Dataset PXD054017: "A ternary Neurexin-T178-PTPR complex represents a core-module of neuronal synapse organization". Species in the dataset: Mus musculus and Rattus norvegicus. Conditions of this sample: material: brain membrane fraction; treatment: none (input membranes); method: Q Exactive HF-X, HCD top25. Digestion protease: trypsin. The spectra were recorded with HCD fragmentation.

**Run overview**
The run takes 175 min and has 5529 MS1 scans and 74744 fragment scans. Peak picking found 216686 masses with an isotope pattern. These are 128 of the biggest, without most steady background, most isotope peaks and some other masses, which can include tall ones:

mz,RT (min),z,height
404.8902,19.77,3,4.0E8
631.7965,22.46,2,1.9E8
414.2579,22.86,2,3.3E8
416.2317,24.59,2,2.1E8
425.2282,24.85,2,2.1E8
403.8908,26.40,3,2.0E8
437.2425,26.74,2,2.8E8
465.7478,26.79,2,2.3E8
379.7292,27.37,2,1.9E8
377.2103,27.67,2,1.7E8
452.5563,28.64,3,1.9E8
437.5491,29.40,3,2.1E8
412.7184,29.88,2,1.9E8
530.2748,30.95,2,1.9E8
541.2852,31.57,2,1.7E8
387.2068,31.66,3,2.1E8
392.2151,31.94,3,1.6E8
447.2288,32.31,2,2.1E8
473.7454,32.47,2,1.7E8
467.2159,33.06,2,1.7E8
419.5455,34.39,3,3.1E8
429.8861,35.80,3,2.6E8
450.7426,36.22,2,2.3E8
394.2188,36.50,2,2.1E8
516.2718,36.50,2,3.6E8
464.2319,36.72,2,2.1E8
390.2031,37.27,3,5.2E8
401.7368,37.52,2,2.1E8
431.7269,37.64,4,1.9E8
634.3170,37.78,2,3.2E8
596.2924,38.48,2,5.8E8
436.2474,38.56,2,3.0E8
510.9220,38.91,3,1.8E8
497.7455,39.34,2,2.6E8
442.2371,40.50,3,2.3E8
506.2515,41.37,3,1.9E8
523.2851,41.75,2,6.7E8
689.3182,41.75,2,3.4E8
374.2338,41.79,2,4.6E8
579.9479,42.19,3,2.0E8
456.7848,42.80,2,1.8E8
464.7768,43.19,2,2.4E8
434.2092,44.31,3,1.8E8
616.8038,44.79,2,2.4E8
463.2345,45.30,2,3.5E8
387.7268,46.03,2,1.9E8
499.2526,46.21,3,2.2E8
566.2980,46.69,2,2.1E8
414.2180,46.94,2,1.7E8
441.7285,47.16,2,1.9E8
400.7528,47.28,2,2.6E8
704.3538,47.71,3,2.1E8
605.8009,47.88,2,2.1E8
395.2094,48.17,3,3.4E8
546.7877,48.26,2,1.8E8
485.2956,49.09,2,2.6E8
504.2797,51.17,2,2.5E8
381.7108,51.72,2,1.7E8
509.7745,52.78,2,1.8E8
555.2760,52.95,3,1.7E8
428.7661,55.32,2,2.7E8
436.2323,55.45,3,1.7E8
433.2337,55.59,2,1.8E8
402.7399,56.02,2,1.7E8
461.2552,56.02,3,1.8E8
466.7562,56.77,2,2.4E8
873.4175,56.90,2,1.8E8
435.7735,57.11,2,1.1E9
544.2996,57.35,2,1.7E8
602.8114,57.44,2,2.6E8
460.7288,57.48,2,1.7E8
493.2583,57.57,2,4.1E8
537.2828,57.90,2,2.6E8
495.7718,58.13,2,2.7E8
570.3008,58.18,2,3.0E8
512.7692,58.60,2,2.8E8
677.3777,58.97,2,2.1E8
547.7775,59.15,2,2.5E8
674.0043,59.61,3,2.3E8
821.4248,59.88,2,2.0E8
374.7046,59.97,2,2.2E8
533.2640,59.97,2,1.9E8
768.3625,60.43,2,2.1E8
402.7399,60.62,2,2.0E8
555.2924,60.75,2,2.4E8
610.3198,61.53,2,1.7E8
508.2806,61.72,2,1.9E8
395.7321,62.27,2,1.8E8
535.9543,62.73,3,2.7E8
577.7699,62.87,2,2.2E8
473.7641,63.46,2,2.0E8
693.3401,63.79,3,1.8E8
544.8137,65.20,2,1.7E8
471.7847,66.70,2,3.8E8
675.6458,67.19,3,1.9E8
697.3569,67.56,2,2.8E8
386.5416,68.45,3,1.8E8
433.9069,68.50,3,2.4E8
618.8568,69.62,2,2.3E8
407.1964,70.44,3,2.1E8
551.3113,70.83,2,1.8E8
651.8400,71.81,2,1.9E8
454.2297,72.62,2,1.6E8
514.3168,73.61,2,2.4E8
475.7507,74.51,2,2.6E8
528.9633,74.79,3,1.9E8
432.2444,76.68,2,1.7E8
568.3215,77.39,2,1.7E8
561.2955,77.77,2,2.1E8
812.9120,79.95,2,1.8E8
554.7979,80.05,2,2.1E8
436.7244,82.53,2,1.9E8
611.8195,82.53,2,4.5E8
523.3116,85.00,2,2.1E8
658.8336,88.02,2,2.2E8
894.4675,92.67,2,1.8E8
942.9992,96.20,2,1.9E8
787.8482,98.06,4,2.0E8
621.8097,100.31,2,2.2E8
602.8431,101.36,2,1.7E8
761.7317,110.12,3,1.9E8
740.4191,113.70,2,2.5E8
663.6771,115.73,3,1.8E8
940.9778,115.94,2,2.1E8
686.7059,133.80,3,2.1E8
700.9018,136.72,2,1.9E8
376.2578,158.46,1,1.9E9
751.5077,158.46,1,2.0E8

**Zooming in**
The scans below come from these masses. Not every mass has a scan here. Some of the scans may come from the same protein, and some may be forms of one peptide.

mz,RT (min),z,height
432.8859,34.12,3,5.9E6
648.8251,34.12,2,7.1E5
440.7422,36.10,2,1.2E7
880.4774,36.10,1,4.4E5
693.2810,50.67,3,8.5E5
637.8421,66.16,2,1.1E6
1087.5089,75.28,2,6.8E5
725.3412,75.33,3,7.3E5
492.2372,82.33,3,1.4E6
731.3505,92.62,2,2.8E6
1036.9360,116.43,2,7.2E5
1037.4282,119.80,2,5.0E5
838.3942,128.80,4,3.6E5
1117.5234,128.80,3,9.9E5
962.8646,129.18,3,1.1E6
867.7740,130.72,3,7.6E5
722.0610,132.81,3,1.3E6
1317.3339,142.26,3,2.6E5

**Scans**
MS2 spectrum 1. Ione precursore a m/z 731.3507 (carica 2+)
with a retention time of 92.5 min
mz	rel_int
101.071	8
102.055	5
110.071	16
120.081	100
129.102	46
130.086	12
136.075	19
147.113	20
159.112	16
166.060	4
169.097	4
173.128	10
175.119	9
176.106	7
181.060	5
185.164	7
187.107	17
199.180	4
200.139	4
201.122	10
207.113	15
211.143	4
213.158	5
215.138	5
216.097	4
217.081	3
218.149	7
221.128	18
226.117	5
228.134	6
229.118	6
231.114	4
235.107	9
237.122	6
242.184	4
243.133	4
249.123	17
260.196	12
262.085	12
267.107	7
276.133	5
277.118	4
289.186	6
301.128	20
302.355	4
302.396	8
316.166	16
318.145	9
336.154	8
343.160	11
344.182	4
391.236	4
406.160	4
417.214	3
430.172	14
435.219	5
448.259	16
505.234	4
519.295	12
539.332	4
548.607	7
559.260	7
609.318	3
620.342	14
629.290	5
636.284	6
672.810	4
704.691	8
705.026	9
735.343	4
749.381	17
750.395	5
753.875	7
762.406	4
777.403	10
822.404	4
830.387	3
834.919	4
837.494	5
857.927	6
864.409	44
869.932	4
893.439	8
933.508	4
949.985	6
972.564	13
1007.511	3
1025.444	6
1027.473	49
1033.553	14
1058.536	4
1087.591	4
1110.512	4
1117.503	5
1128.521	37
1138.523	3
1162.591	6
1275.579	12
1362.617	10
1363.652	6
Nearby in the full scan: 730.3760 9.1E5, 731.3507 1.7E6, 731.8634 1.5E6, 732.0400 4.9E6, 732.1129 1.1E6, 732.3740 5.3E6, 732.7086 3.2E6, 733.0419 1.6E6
Sequence: VSFTYDETAGMLK
Reliability: confident
Peak identities:
147.113 → y1+
260.196 → y2+
391.236 → y3+
448.259 → y4+
519.295 → y5+
620.342 → y6+
749.381 → y7+
864.409 → y8+
1027.473 → y9+
1128.521 → y10+
1275.579 → y11+
1362.617 → y12+
187.107 → b2+
435.219 → b4+
129.102 → y1-H2O+
130.086 → y1-NH3+
242.184 → y2-H2O+
505.234 → y9-H2O++
1110.512 → y10-H2O+
629.290 → y11-H2O++
672.810 → y12-H2O++
169.097 → b2-H2O+
316.166 → b3-H2O+
417.214 → b4-H2O+
159.112 → a2+
207.113 → internal-SF-CO
221.128 → internal-FT-CO
231.114 → internal-FT-H2O
235.107 → internal-SF
249.123 → internal-FT
318.145 → internal-SFT-H2O
336.154 → internal-SFT
102.055 → E immonium
120.081 → F immonium
136.075 → Y immonium
750.395 → y7+ iso1

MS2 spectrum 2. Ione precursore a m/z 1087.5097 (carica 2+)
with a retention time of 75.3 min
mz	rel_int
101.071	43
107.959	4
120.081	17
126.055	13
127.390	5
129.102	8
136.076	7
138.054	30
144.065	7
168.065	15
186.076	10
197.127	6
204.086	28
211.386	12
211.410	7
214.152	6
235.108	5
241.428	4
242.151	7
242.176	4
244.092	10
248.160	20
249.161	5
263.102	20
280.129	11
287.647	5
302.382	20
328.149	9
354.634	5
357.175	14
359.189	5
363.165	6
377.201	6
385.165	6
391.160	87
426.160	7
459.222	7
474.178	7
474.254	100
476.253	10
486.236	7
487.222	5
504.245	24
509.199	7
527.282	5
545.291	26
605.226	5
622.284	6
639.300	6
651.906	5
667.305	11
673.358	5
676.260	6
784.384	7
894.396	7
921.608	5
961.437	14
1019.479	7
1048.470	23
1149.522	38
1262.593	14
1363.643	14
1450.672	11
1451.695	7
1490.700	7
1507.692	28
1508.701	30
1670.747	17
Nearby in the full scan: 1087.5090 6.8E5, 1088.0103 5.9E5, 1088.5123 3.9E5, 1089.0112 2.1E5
Sequence: FDQLYGSTITSC(+57.02)QQAPETK
Reliability: confident
Peak identities:
248.160 → y2+
377.201 → y3+
474.254 → y4+
545.291 → y5+
673.358 → y6+
961.437 → y8+
1048.470 → y9+
1149.522 → y10+
1262.593 → y11+
1363.643 → y12+
1450.672 → y13+
1507.692 → y14+
1670.747 → y15+
263.102 → b2+
391.160 → b3+
504.245 → b4+
667.305 → b5+
129.102 → y1-H2O+
359.189 → y3-H2O+
527.282 → y5-H2O+
784.384 → y7-NH3+
486.236 → b4-H2O+
487.222 → b4-NH3+
894.396 → b8-H2O+
235.108 → a2+
363.165 → a3+
476.253 → a4+
214.152 → internal-QL-CO
242.151 → internal-QL
244.092 → internal-DQ
328.149 → internal-PET
357.175 → internal-DQL
101.071 → Q immonium
120.081 → F immonium
136.076 → Y immonium
249.161 → y2+ iso1
1451.695 → y13+ iso1
1508.701 → y14+ iso1

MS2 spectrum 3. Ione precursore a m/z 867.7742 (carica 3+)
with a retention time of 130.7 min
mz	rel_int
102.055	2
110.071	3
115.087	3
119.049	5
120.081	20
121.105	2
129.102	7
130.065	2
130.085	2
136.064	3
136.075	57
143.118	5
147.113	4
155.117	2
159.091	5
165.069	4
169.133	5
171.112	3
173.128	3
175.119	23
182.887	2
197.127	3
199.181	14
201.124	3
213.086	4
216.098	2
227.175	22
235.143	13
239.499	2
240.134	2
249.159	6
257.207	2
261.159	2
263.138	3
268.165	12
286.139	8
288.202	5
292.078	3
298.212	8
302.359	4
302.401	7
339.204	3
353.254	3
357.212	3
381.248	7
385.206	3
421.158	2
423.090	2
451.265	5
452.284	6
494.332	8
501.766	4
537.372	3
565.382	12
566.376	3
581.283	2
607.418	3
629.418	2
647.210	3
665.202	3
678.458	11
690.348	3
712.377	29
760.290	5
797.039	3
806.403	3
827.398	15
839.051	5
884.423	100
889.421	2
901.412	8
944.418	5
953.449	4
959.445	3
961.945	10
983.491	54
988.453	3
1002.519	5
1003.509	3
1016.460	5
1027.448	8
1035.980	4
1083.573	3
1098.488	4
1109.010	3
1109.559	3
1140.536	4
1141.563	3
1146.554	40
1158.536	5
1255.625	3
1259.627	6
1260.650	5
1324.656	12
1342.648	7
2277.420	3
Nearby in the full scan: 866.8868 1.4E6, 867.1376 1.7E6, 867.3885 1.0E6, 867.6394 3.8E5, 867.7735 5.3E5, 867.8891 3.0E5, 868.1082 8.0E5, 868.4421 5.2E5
Sequence: LLAPVALTC(+57.02)GSDGSLYVGDFNYIR
Reliability: confident
Peak identities:
175.119 → y1+
288.202 → y2+
451.265 → y3+
712.377 → y5+
827.398 → y6+
884.423 → y7+
983.491 → y8+
1146.554 → y9+
1259.627 → y10+
227.175 → b2+
298.212 → b3+
494.332 → b5+
678.458 → b7+
1083.573 → b11+
1255.625 → b13+
1324.656 → b14-H2O+
199.181 → a2+
143.118 → internal-VA-CO
169.133 → internal-PV-CO
171.112 → internal-VA
173.128 → internal-SL-CO
197.127 → internal-PV
201.124 → internal-SL
235.143 → internal-YV-CO
263.138 → internal-YV
268.165 → internal-APV
339.204 → internal-APVA
381.248 → internal-LAPV
120.081 → F immonium
136.075 → Y immonium
1260.650 → y10+ iso1

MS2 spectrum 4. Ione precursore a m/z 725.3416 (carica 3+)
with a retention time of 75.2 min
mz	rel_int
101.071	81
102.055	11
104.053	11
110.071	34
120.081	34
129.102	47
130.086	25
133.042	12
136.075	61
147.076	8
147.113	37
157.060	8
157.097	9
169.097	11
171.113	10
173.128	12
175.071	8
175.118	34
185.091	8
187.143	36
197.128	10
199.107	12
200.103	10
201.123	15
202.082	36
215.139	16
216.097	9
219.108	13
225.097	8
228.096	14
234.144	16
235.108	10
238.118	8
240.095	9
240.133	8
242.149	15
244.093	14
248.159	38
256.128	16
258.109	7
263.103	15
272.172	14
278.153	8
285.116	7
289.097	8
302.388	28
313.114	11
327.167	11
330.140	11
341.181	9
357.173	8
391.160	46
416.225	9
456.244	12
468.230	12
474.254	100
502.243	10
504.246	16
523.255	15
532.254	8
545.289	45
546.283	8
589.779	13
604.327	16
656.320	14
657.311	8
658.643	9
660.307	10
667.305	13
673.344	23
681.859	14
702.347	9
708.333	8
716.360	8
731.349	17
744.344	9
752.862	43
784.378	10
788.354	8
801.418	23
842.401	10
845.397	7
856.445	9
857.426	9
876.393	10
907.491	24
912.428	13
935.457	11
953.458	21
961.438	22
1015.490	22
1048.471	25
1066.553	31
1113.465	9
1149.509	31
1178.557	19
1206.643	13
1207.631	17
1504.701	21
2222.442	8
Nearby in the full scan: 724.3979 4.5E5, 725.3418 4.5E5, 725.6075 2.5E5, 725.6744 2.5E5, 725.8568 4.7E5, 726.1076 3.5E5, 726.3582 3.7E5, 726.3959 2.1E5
Same neutral mass as scan 2, in a different charge state and at about the same time. Shared peaks include scan 2's b5+, y2+, y4+, y5+, y6+, y8+, y9+ and y10+.
Sequence: FDQLYGSTITSC(+57.02)QQAPETK
Reliability: confident
Peak identities:
147.113 → y1+
248.159 → y2+
474.254 → y4+
545.289 → y5+
673.344 → y6+
801.418 → y7+
961.438 → y8+
1048.471 → y9+
1149.509 → y10+
263.103 → b2+
391.160 → b3+
504.246 → b4+
667.305 → b5+
129.102 → y1-H2O+
130.086 → y1-NH3+
456.244 → y4-H2O+
656.320 → y6-NH3+
784.378 → y7-NH3+
235.108 → a2+
357.173 → internal-DQL
101.071 → Q immonium
102.055 → E immonium
120.081 → F immonium
133.042 → C(cam) immonium
136.075 → Y immonium
546.283 → y5+ iso1
Probable second peptide in the scan: SNQPSSAVHSSTVIPTGAYGQVAHSMASK/4 at m/z 725.61, with b2+ 202.082, y2+ 234.144, b3+ 330.140, y5+ 523.255, y6+ 660.307, y7+ 731.349, y10+ 1015.490, y11+ 1178.557, y15+ 1504.701

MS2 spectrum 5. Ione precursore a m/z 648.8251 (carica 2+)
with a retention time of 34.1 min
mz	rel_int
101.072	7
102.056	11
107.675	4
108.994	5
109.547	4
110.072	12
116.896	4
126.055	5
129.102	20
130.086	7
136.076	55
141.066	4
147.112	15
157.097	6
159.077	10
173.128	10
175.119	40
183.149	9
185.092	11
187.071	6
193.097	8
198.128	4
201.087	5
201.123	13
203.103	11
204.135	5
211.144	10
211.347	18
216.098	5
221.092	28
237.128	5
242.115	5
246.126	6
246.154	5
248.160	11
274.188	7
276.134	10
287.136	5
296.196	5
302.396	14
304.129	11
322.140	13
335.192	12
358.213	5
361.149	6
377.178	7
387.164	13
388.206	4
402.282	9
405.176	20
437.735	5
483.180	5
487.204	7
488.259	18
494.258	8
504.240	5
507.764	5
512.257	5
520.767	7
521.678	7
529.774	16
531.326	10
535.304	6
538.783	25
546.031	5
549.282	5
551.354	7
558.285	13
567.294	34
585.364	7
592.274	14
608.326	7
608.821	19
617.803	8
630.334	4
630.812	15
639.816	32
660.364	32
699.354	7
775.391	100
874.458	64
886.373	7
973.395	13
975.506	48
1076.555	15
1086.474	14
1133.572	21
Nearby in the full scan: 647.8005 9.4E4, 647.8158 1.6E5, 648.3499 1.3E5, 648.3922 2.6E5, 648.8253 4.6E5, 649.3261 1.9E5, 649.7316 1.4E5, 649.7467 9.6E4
Sequence: YGTTVDEEKVR
Reliability: confident
Peak identities:
175.119 → y1+
274.188 → y2+
402.282 → y3+
531.326 → y4+
660.364 → y5+
775.391 → y6+
388.206 → y6++
874.458 → y7+
437.735 → y7++
975.506 → y8+
488.259 → y8++
1076.555 → y9+
538.783 → y9++
1133.572 → y10+
567.294 → y10++
221.092 → b2+
322.140 → b3+
529.774 → y9-H2O++
558.285 → y10-H2O++
304.129 → b3-H2O+
405.176 → b4-H2O+
504.240 → b5-H2O+
193.097 → a2+
639.816 → prec-H2O++
141.066 → internal-GT-H2O
159.077 → internal-GT
173.128 → internal-TV-CO
185.092 → internal-TT-H2O
201.123 → internal-TV
203.103 → internal-TT
102.056 → E immonium
136.076 → Y immonium

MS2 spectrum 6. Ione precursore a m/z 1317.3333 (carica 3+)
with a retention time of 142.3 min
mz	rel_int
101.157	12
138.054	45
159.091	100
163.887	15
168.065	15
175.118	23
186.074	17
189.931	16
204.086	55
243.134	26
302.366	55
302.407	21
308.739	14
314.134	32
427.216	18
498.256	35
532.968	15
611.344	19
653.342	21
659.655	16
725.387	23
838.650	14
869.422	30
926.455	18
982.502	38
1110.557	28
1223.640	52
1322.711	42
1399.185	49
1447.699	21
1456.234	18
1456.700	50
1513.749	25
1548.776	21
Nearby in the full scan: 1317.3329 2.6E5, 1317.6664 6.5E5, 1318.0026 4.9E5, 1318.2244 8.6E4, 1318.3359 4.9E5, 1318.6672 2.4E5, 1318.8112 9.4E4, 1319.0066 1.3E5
Sequence: LEWPTDLAINPMDNSLYVLDNNVVLQISENHQVR
Reliability: probable
Peak identities:
175.118 → y1+
653.342 → y5+
869.422 → y7+
982.502 → y8+
1110.557 → y9+
1223.640 → y10+
1322.711 → y11+
1399.185 → y24++
1456.234 → y25++
243.134 → b2+
926.455 → b8+
1447.699 → y25-NH3++
314.134 → internal-PTD
427.216 → internal-PTDL
498.256 → internal-PTDLA
611.344 → internal-PTDLAI
159.091 → W immonium

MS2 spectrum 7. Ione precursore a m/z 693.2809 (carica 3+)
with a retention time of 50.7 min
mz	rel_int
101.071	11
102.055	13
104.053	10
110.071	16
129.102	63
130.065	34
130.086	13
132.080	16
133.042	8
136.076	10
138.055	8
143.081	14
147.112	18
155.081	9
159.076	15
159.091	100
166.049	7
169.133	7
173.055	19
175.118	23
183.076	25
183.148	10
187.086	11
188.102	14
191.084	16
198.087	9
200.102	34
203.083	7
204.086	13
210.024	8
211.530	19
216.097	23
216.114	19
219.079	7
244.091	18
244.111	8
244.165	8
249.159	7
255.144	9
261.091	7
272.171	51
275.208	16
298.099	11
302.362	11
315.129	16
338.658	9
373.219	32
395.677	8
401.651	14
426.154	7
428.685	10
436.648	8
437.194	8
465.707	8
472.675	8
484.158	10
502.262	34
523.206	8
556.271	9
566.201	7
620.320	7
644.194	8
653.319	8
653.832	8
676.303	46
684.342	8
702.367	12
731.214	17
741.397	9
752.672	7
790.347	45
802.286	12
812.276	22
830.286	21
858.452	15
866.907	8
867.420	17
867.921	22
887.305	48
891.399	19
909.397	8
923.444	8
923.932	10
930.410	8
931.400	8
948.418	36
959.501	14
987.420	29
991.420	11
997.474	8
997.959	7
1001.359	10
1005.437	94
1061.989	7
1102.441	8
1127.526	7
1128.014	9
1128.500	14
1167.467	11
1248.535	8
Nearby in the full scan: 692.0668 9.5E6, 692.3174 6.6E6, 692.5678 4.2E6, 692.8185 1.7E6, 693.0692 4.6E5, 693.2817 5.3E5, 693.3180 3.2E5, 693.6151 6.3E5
Sequence: GEC(+57.02)HC(+57.02)SVGWGGTNC(+71.04)ETPR
Reliability: probable
Peak identities:
175.118 → y1+
272.171 → y2+
373.219 → y3+
502.262 → y4+
676.303 → y5+
338.658 → y5++
790.347 → y6+
395.677 → y6++
891.399 → y7+
948.418 → y8+
1005.437 → y9+
1248.535 → y11+
484.158 → b4+
644.194 → b5+
731.214 → b6+
830.286 → b7+
887.305 → b8+
255.144 → y2-NH3+
437.194 → y7-H2O++
930.410 → y8-H2O+
931.400 → y8-NH3+
465.707 → y8-H2O++
987.420 → y9-H2O+
812.276 → b7-H2O+
159.076 → a2+
802.286 → a7+
188.102 → internal-TN-CO
198.087 → internal-TN-H2O
216.097 → internal-TN
216.114 → internal-GW-CO
244.111 → internal-GW
298.099 → internal-C(+57.02)H
102.055 → E immonium
110.071 → H immonium
133.042 → C(cam) immonium
159.091 → W immonium

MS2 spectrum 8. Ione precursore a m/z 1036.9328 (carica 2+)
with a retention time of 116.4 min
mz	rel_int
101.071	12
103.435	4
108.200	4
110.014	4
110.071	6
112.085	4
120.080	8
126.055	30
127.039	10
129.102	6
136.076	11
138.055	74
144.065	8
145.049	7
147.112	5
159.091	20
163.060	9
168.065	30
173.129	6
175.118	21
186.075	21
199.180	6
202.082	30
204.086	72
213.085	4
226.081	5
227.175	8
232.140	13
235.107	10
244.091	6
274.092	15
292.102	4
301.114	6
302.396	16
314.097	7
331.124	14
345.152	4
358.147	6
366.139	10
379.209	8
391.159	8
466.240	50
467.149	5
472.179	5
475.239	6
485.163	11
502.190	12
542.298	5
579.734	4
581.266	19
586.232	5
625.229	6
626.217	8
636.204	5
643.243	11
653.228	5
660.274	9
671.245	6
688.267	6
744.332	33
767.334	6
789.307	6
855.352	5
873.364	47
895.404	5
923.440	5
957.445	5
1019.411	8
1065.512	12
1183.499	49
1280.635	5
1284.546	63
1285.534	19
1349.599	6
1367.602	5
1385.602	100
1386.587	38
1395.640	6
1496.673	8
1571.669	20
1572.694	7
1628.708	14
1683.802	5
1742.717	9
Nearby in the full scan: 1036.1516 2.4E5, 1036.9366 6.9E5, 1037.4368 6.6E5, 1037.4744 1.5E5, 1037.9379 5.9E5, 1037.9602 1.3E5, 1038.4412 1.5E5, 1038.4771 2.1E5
Sequence: SNENGWTTFYEYDSFGR
Reliability: confident
Peak identities:
175.118 → y1+
232.140 → y2+
379.209 → y3+
466.240 → y4+
581.266 → y5+
744.332 → y6+
873.364 → y7+
1183.499 → y9+
1284.546 → y10+
1385.602 → y11+
1571.669 → y12+
1628.708 → y13+
1742.717 → y14+
202.082 → b2+
331.124 → b3+
502.190 → b5+
688.267 → b6+
789.307 → b7+
855.352 → y7-H2O+
1367.602 → y11-H2O+
314.097 → b3-NH3+
485.163 → b5-NH3+
671.245 → b6-NH3+
1019.411 → b9-H2O+
660.274 → a6+
226.081 → internal-NE-H2O
235.107 → internal-SF
244.091 → internal-NE
301.114 → internal-ENG
345.152 → internal-GWT
358.147 → internal-NGW
112.085 → R-NH3 immonium
120.080 → F immonium
136.076 → Y immonium
159.091 → W immonium
1285.534 → y10+ iso1
1386.587 → y11+ iso1
1572.694 → y12+ iso1

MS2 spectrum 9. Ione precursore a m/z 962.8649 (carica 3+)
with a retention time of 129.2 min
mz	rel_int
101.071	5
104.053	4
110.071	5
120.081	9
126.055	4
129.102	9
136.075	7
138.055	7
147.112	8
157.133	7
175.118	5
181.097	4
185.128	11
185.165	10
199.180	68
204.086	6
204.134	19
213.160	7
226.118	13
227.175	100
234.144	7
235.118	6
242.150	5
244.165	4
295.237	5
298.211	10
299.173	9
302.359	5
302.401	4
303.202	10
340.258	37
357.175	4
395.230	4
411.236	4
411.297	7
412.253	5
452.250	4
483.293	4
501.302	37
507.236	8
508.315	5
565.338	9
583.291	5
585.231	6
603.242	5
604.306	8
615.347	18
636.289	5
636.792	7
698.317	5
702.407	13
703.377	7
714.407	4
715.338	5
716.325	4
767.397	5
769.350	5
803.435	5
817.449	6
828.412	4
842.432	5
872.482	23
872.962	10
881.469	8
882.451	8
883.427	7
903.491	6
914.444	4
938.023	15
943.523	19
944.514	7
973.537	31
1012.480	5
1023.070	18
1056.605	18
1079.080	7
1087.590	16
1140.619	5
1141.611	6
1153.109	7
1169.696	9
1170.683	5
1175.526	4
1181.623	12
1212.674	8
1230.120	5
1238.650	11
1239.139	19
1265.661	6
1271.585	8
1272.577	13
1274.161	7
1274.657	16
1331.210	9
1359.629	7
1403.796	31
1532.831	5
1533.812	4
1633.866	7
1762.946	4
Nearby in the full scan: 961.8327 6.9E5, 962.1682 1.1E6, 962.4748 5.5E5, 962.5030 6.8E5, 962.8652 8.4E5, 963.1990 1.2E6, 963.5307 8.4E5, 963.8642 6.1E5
Sequence: LLLANGMEVALQTEPHLLAGTVNPTVGK
Reliability: confident
Peak identities:
147.112 → y1+
204.134 → y2+
303.202 → y3+
501.302 → y5+
615.347 → y6+
714.407 → y7+
872.482 → y9+
943.523 → y10+
1056.605 → y11+
1169.696 → y12+
1403.796 → y14+
702.407 → y14++
1532.831 → y15+
1633.866 → y16+
817.449 → y16++
881.469 → y17++
938.023 → y18++
973.537 → y19++
1023.070 → y20++
1087.590 → y21++
1153.109 → y22++
1181.623 → y23++
1238.650 → y24++
1274.161 → y25++
227.175 → b2+
340.258 → b3+
411.297 → b4+
842.432 → b8+
129.102 → y1-H2O+
483.293 → y5-H2O+
242.150 → y5-H2O++
299.173 → y6-H2O++
872.962 → y17-NH3++
1079.080 → y21-NH3++
1230.120 → y24-NH3++
1265.661 → y25-NH3++
508.315 → b5-NH3+
565.338 → b6-NH3+
199.180 → a2+
157.133 → internal-LA-CO
185.128 → internal-LA
235.118 → internal-PH
298.211 → internal-LLA
412.253 → internal-LLAN
101.071 → Q immonium
104.053 → M immonium
110.071 → H immonium
944.514 → y10+ iso1
1170.683 → y12+ iso1
1239.139 → y24++ iso1
1274.657 → y25++ iso1
1533.812 → y15+ iso1

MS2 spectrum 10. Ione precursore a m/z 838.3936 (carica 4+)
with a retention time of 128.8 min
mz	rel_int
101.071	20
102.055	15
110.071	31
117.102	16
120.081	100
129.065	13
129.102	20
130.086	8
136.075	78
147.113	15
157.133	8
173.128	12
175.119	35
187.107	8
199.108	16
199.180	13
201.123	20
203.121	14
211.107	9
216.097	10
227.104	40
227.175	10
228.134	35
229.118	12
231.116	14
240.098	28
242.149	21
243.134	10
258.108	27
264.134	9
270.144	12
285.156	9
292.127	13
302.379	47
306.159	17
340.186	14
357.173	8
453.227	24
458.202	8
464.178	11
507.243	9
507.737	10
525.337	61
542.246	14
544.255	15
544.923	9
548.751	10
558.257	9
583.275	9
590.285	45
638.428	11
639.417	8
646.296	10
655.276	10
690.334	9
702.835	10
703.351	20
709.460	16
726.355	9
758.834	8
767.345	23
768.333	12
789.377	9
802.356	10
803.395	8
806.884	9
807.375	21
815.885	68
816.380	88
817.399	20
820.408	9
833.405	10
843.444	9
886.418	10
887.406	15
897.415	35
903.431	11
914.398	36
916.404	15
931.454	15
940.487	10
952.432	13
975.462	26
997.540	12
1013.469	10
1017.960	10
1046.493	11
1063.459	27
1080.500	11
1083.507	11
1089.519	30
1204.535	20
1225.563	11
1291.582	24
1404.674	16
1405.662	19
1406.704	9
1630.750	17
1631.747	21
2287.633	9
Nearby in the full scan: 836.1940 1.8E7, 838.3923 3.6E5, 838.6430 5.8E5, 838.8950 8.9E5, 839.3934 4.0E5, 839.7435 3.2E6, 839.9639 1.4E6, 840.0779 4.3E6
Sequence: VQGYDGFFVTSVEQYPELSDSANNIHFMR
Reliability: confident
Peak identities:
175.119 → y1+
306.159 → y2+
453.227 → y3+
590.285 → y4+
817.399 → y6+
931.454 → y7+
1089.519 → y9+
1204.535 → y10+
1291.582 → y11+
646.296 → y11++
1404.674 → y12+
702.835 → y12++
1630.750 → y14+
815.885 → y14++
544.255 → y14+++
897.415 → y15++
228.134 → b2+
285.156 → b3+
767.345 → b7+
914.398 → b8+
1013.469 → b9+
758.834 → y13-NH3++
806.884 → y14-H2O++
807.375 → y14-NH3++
952.432 → y16-H2O++
211.107 → b2-NH3+
886.418 → a8+
173.128 → internal-VT-CO
187.107 → internal-SV
199.108 → internal-PE-CO
201.123 → internal-VT
227.104 → internal-PE
229.118 → internal-VE
240.098 → internal-EQ-H2O
243.134 → internal-EL
258.108 → internal-EQ
264.134 → internal-QY-CO
292.127 → internal-QY
340.186 → internal-PEL
357.173 → internal-VEQ
464.178 → internal-QGYD
542.246 → internal-PELSD
101.071 → Q immonium
102.055 → E immonium
110.071 → H immonium
120.081 → F immonium
136.075 → Y immonium
816.380 → y14++ iso1
1405.662 → y12+ iso1
1631.747 → y14+ iso1

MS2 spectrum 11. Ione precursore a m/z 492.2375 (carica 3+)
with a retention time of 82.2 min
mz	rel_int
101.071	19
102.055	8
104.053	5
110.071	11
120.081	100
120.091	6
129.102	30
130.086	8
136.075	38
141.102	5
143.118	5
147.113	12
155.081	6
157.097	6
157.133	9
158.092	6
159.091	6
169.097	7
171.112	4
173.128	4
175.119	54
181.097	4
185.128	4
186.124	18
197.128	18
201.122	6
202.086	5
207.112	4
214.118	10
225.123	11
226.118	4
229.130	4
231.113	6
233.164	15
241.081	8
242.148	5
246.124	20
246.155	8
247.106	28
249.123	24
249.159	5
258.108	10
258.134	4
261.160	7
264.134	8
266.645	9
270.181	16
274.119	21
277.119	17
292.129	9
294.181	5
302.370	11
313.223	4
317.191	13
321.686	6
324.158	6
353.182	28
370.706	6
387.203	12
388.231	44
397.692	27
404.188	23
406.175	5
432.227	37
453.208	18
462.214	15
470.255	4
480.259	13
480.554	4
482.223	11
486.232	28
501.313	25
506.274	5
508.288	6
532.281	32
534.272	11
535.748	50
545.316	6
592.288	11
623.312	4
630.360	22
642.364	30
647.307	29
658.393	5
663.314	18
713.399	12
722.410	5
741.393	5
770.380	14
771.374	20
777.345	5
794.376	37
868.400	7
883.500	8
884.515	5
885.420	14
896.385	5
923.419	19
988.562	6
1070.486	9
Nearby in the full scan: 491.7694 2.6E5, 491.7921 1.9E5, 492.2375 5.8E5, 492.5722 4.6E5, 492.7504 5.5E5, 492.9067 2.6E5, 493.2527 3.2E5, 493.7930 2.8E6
Sequence: QYIFEFDKNDR
Reliability: confident
Peak identities:
175.119 → y1+
404.188 → y3+
532.281 → y4+
266.645 → y4++
647.307 → y5+
324.158 → y5++
794.376 → y6+
397.692 → y6++
923.419 → y7+
462.214 → y7++
1070.486 → y8+
535.748 → y8++
592.288 → y9++
292.129 → b2+
158.092 → y1-NH3+
258.134 → y4-NH3++
777.345 → y6-NH3+
453.208 → y7-H2O++
274.119 → b2-H2O+
387.203 → b3-H2O+
534.272 → b4-H2O+
663.314 → b5-H2O+
101.071 → a1+
264.134 → a2+
486.232 → prec-H2O+++
233.164 → internal-IF-CO
249.123 → internal-FE-CO
261.160 → internal-IF
277.119 → internal-FE
102.055 → E immonium
120.081 → F immonium
136.075 → Y immonium
Probable second peptide in the scan: VGLAPLPGMK/2 at m/z 491.79, with y1+ 147.113, b2+ 157.097, b3+ 270.181, y4+ 432.227, y5+ 545.316, y6+ 642.364, y7+ 713.399, y9+ 883.500

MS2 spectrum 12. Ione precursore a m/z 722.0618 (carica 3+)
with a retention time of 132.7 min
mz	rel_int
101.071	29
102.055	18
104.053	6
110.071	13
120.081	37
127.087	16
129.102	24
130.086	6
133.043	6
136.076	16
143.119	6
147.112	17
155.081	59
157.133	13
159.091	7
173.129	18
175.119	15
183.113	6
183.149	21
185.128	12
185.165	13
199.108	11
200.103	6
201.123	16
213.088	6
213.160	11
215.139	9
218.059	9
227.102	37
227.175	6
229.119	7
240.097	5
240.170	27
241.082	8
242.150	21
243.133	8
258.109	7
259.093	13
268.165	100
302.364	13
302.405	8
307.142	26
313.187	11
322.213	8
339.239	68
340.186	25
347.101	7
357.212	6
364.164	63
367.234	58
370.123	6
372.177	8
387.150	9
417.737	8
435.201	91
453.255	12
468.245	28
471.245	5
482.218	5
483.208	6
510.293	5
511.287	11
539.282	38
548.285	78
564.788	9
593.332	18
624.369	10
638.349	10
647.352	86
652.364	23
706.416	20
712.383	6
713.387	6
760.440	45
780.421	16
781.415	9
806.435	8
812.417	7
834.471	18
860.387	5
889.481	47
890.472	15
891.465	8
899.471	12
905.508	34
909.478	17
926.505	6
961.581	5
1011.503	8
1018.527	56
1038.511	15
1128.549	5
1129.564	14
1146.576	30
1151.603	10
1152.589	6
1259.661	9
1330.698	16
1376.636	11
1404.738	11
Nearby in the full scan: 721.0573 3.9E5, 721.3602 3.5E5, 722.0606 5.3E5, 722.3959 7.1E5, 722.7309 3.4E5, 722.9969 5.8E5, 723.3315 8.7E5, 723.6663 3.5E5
Sequence: GPIVPEIQALQEEIVIAGC(+57.02)K
Reliability: confident
Peak identities:
147.112 → y1+
307.142 → y2+
364.164 → y3+
435.201 → y4+
548.285 → y5+
647.352 → y6+
760.440 → y7+
889.481 → y8+
1018.527 → y9+
1146.576 → y10+
1259.661 → y11+
1330.698 → y12+
899.471 → y16++
155.081 → b2+
268.165 → b3+
367.234 → b4+
593.332 → b6+
706.416 → b7+
834.471 → b8+
905.508 → b9+
1404.738 → b13+
129.102 → y1-H2O+
130.086 → y1-NH3+
1129.564 → y10-NH3+
564.788 → y10-H2O++
890.472 → y16-H2O++
127.087 → a2+
240.170 → a3+
339.239 → a4+
157.133 → internal-AL-CO
185.128 → internal-AL
185.165 → internal-IV-CO
199.108 → internal-PE-CO
200.103 → internal-QA
213.160 → internal-IV
215.139 → internal-EI-CO
218.059 → internal-GC(+57.02)
227.102 → internal-PE
240.097 → internal-QE-H2O
241.082 → internal-EE-H2O
242.150 → internal-IQ
243.133 → internal-EI
258.109 → internal-QE
259.093 → internal-EE
313.187 → internal-IQA
340.186 → internal-PEI
372.177 → internal-EEI
387.150 → internal-QEE
468.245 → internal-PEIQ
471.245 → internal-EEIV
539.282 → internal-PEIQA
652.364 → internal-PEIQAL
101.071 → Q immonium
102.055 → E immonium
133.043 → C(cam) immonium

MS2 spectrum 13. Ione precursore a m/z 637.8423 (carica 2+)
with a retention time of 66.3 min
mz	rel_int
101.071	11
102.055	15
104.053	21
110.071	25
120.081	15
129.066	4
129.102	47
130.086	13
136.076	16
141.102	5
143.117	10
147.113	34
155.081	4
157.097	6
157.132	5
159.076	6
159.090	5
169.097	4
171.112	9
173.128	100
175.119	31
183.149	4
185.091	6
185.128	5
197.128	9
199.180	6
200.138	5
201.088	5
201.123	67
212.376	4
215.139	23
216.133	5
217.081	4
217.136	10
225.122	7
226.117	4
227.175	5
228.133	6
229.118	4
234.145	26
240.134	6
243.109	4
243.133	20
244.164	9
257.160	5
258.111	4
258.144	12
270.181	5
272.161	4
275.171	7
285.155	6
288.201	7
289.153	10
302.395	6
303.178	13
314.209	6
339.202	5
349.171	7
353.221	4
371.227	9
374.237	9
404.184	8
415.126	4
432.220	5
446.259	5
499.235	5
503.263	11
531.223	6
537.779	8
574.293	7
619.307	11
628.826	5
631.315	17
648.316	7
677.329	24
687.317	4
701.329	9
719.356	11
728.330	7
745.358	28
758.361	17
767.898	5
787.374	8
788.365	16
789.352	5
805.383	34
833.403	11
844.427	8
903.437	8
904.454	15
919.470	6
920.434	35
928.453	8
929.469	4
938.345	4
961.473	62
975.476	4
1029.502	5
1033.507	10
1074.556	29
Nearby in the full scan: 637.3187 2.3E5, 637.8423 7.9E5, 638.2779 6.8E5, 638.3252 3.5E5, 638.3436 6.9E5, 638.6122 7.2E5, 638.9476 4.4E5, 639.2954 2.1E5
Sequence: SILGVQC(+71.04)EVQK
Reliability: likely
Peak identities:
147.113 → y1+
275.171 → y2+
374.237 → y3+
677.329 → y5+
805.383 → y6+
904.454 → y7+
961.473 → y8+
1074.556 → y9+
537.779 → y9++
201.123 → b2+
314.209 → b3+
371.227 → b4+
129.102 → y1-H2O+
130.086 → y1-NH3+
257.160 → y2-H2O+
258.144 → y2-NH3+
787.374 → y6-H2O+
788.365 → y6-NH3+
353.221 → b4-H2O+
173.128 → a2+
628.826 → prec-H2O++
270.181 → internal-LGV
285.155 → internal-GVQ
531.223 → internal-VQC(+71.04)E
101.071 → Q immonium
102.055 → E immonium

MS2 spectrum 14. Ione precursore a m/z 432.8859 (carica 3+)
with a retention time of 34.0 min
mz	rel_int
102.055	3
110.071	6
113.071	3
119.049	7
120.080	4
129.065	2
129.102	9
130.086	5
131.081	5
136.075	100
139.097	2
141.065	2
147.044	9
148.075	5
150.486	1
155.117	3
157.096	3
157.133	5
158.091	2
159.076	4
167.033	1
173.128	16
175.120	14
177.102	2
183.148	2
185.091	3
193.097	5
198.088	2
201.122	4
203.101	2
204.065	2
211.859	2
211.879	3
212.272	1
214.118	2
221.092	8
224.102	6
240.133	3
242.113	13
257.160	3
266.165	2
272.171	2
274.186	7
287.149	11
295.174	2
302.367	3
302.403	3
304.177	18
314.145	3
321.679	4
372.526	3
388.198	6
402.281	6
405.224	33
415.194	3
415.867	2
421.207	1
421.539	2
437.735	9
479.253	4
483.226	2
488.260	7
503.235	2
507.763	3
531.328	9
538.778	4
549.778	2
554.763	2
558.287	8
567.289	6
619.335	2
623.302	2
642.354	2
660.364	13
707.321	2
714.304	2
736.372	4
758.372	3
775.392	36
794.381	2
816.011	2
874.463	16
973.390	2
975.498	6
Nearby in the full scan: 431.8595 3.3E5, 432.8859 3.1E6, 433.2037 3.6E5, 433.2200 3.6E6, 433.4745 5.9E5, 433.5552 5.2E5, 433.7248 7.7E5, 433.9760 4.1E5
Same neutral mass as scan 5, in a different charge state and at about the same time. Recurring here: scan 5's y6+, y6++, y7+, y7++, y8+, y8++, y9++ and y10++.
Sequence: YGTTVDEEKVR
Reliability: confident
Peak identities:
175.120 → y1+
274.186 → y2+
402.281 → y3+
531.328 → y4+
266.165 → y4++
660.364 → y5+
775.392 → y6+
388.198 → y6++
874.463 → y7+
437.735 → y7++
975.498 → y8+
488.260 → y8++
538.778 → y9++
567.289 → y10++
221.092 → b2+
158.091 → y1-NH3+
257.160 → y2-NH3+
642.354 → y5-H2O+
321.679 → y5-H2O++
758.372 → y6-NH3+
479.253 → y8-H2O++
558.287 → y10-H2O++
503.235 → b9-H2O++
193.097 → a2+
131.081 → internal-GT-CO
141.065 → internal-GT-H2O
159.076 → internal-GT
173.128 → internal-TV-CO
185.091 → internal-TT-H2O
201.122 → internal-TV
203.101 → internal-TT
102.055 → E immonium
136.075 → Y immonium

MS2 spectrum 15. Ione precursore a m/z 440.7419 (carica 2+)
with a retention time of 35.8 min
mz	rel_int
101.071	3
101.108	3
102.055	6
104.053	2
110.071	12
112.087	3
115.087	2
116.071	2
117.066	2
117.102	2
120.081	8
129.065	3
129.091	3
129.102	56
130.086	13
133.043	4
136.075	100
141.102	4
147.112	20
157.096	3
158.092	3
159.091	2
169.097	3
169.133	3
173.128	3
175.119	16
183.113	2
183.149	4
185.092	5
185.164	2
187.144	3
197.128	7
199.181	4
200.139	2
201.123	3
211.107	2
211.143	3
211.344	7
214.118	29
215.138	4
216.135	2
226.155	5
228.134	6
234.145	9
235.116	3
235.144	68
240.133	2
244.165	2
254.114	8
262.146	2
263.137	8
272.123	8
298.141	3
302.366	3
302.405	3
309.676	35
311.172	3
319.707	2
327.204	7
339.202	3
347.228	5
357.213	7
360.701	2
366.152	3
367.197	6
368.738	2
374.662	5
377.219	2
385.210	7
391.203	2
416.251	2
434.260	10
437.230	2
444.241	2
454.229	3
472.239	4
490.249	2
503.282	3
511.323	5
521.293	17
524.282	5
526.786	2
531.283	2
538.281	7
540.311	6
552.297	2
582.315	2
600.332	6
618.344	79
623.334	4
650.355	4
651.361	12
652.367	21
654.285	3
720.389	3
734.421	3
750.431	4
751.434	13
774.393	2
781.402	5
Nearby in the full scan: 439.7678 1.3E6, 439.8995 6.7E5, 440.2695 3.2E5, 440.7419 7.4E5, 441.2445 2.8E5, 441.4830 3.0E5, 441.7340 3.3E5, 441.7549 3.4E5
Sequence: VYPSSLSK
Reliability: confident
Peak identities:
147.112 → y1+
234.145 → y2+
347.228 → y3+
434.260 → y4+
521.293 → y5+
618.344 → y6+
309.676 → y6++
781.402 → y7+
391.203 → y7++
263.137 → b2+
129.102 → y1-H2O+
130.086 → y1-NH3+
216.135 → y2-H2O+
416.251 → y4-H2O+
503.282 → y5-H2O+
600.332 → y6-H2O+
235.144 → a2+
157.096 → internal-PS-CO
173.128 → internal-SL-CO
183.113 → internal-SL-H2O
185.092 → internal-PS
201.123 → internal-SL
254.114 → internal-PSS-H2O
272.123 → internal-PSS
385.210 → internal-PSSL
472.239 → internal-PSSLS
101.108 → K immonium
136.075 → Y immonium

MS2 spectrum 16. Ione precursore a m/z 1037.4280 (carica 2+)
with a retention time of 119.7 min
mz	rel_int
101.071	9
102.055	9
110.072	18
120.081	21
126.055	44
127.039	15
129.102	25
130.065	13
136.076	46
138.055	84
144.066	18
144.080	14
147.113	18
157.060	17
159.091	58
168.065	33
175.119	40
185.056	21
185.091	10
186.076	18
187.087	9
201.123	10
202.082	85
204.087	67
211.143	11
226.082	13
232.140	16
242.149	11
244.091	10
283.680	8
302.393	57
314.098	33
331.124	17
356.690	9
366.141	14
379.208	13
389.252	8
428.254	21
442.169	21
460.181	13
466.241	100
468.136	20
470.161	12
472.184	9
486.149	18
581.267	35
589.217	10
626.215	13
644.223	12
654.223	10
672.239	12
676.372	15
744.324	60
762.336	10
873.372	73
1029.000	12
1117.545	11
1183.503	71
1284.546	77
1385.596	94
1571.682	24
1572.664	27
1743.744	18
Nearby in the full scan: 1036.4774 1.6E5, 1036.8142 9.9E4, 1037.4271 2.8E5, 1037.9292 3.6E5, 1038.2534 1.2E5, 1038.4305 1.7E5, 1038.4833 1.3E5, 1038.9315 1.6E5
Sequence: SNEN(+0.98)GWTTFYEYDSFGR
Reliability: possible
Peak identities:
175.119 → y1+
232.140 → y2+
379.208 → y3+
466.241 → y4+
581.267 → y5+
744.324 → y6+
873.372 → y7+
1183.503 → y9+
1284.546 → y10+
1385.596 → y11+
1571.682 → y12+
1743.744 → y14+
202.082 → b2+
331.124 → b3+
185.056 → b2-NH3+
314.098 → b3-NH3+
486.149 → b5-NH3+
226.082 → internal-NE-H2O
244.091 → internal-NE
460.181 → internal-N(+0.98)GWT
102.055 → E immonium
120.081 → F immonium
136.076 → Y immonium
159.091 → W immonium
1572.664 → y12+ iso1

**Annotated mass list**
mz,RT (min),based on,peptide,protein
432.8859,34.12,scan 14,YGTTVDEEKVR,Tenm4
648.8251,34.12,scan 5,YGTTVDEEKVR,Tenm4
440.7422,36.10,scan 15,VYPSSLSK,Cand1
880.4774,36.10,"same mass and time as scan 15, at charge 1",VYPSSLSK,Cand1
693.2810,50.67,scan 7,GEC(+57.02)HC(+57.02)SVGWGGTNC(+71.04)ETPR,Tenm4
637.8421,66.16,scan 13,SILGVQC(+71.04)EVQK (uncertain),"Tenm4, if the peptide is right"
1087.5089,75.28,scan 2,FDQLYGSTITSC(+57.02)QQAPETK,Tenm4
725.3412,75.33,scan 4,FDQLYGSTITSC(+57.02)QQAPETK,Tenm4
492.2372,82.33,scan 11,QYIFEFDKNDR,Tenm4
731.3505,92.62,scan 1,VSFTYDETAGMLK,Tenm4
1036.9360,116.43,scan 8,SNENGWTTFYEYDSFGR,Tenm4
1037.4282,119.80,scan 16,SNEN(+0.98)GWTTFYEYDSFGR (only a guess),"Tenm4, if the peptide is right"
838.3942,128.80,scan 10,VQGYDGFFVTSVEQYPELSDSANNIHFMR,Tenm4
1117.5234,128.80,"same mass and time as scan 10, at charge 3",VQGYDGFFVTSVEQYPELSDSANNIHFMR,Tenm4
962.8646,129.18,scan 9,LLLANGMEVALQTEPHLLAGTVNPTVGK,Tenm4
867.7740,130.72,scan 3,LLAPVALTC(+57.02)GSDGSLYVGDFNYIR,Tenm4
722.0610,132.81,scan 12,GPIVPEIQALQEEIVIAGC(+57.02)K,Tenm4
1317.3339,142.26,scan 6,LEWPTDLAINPMDNSLYVLDNNVVLQISENHQVR,Tenm4

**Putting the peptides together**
- Scans 1, 2, 3, 4, 5, 6, 7, 8, 9, 10, 11, 12 and 14: 11 peptides of Teneurin-4 (Tenm4, Q3UHK6). These scans cover residues 678-695, 1041-1060, 1231-1254, 1408-1441, 1688-1704, 1772-1799, 1944-1954, 2032-2044, 2541-2559, 2681-2691 and 2736-2764 of its 2771 residues. Scans 13 and 16 may belong here too.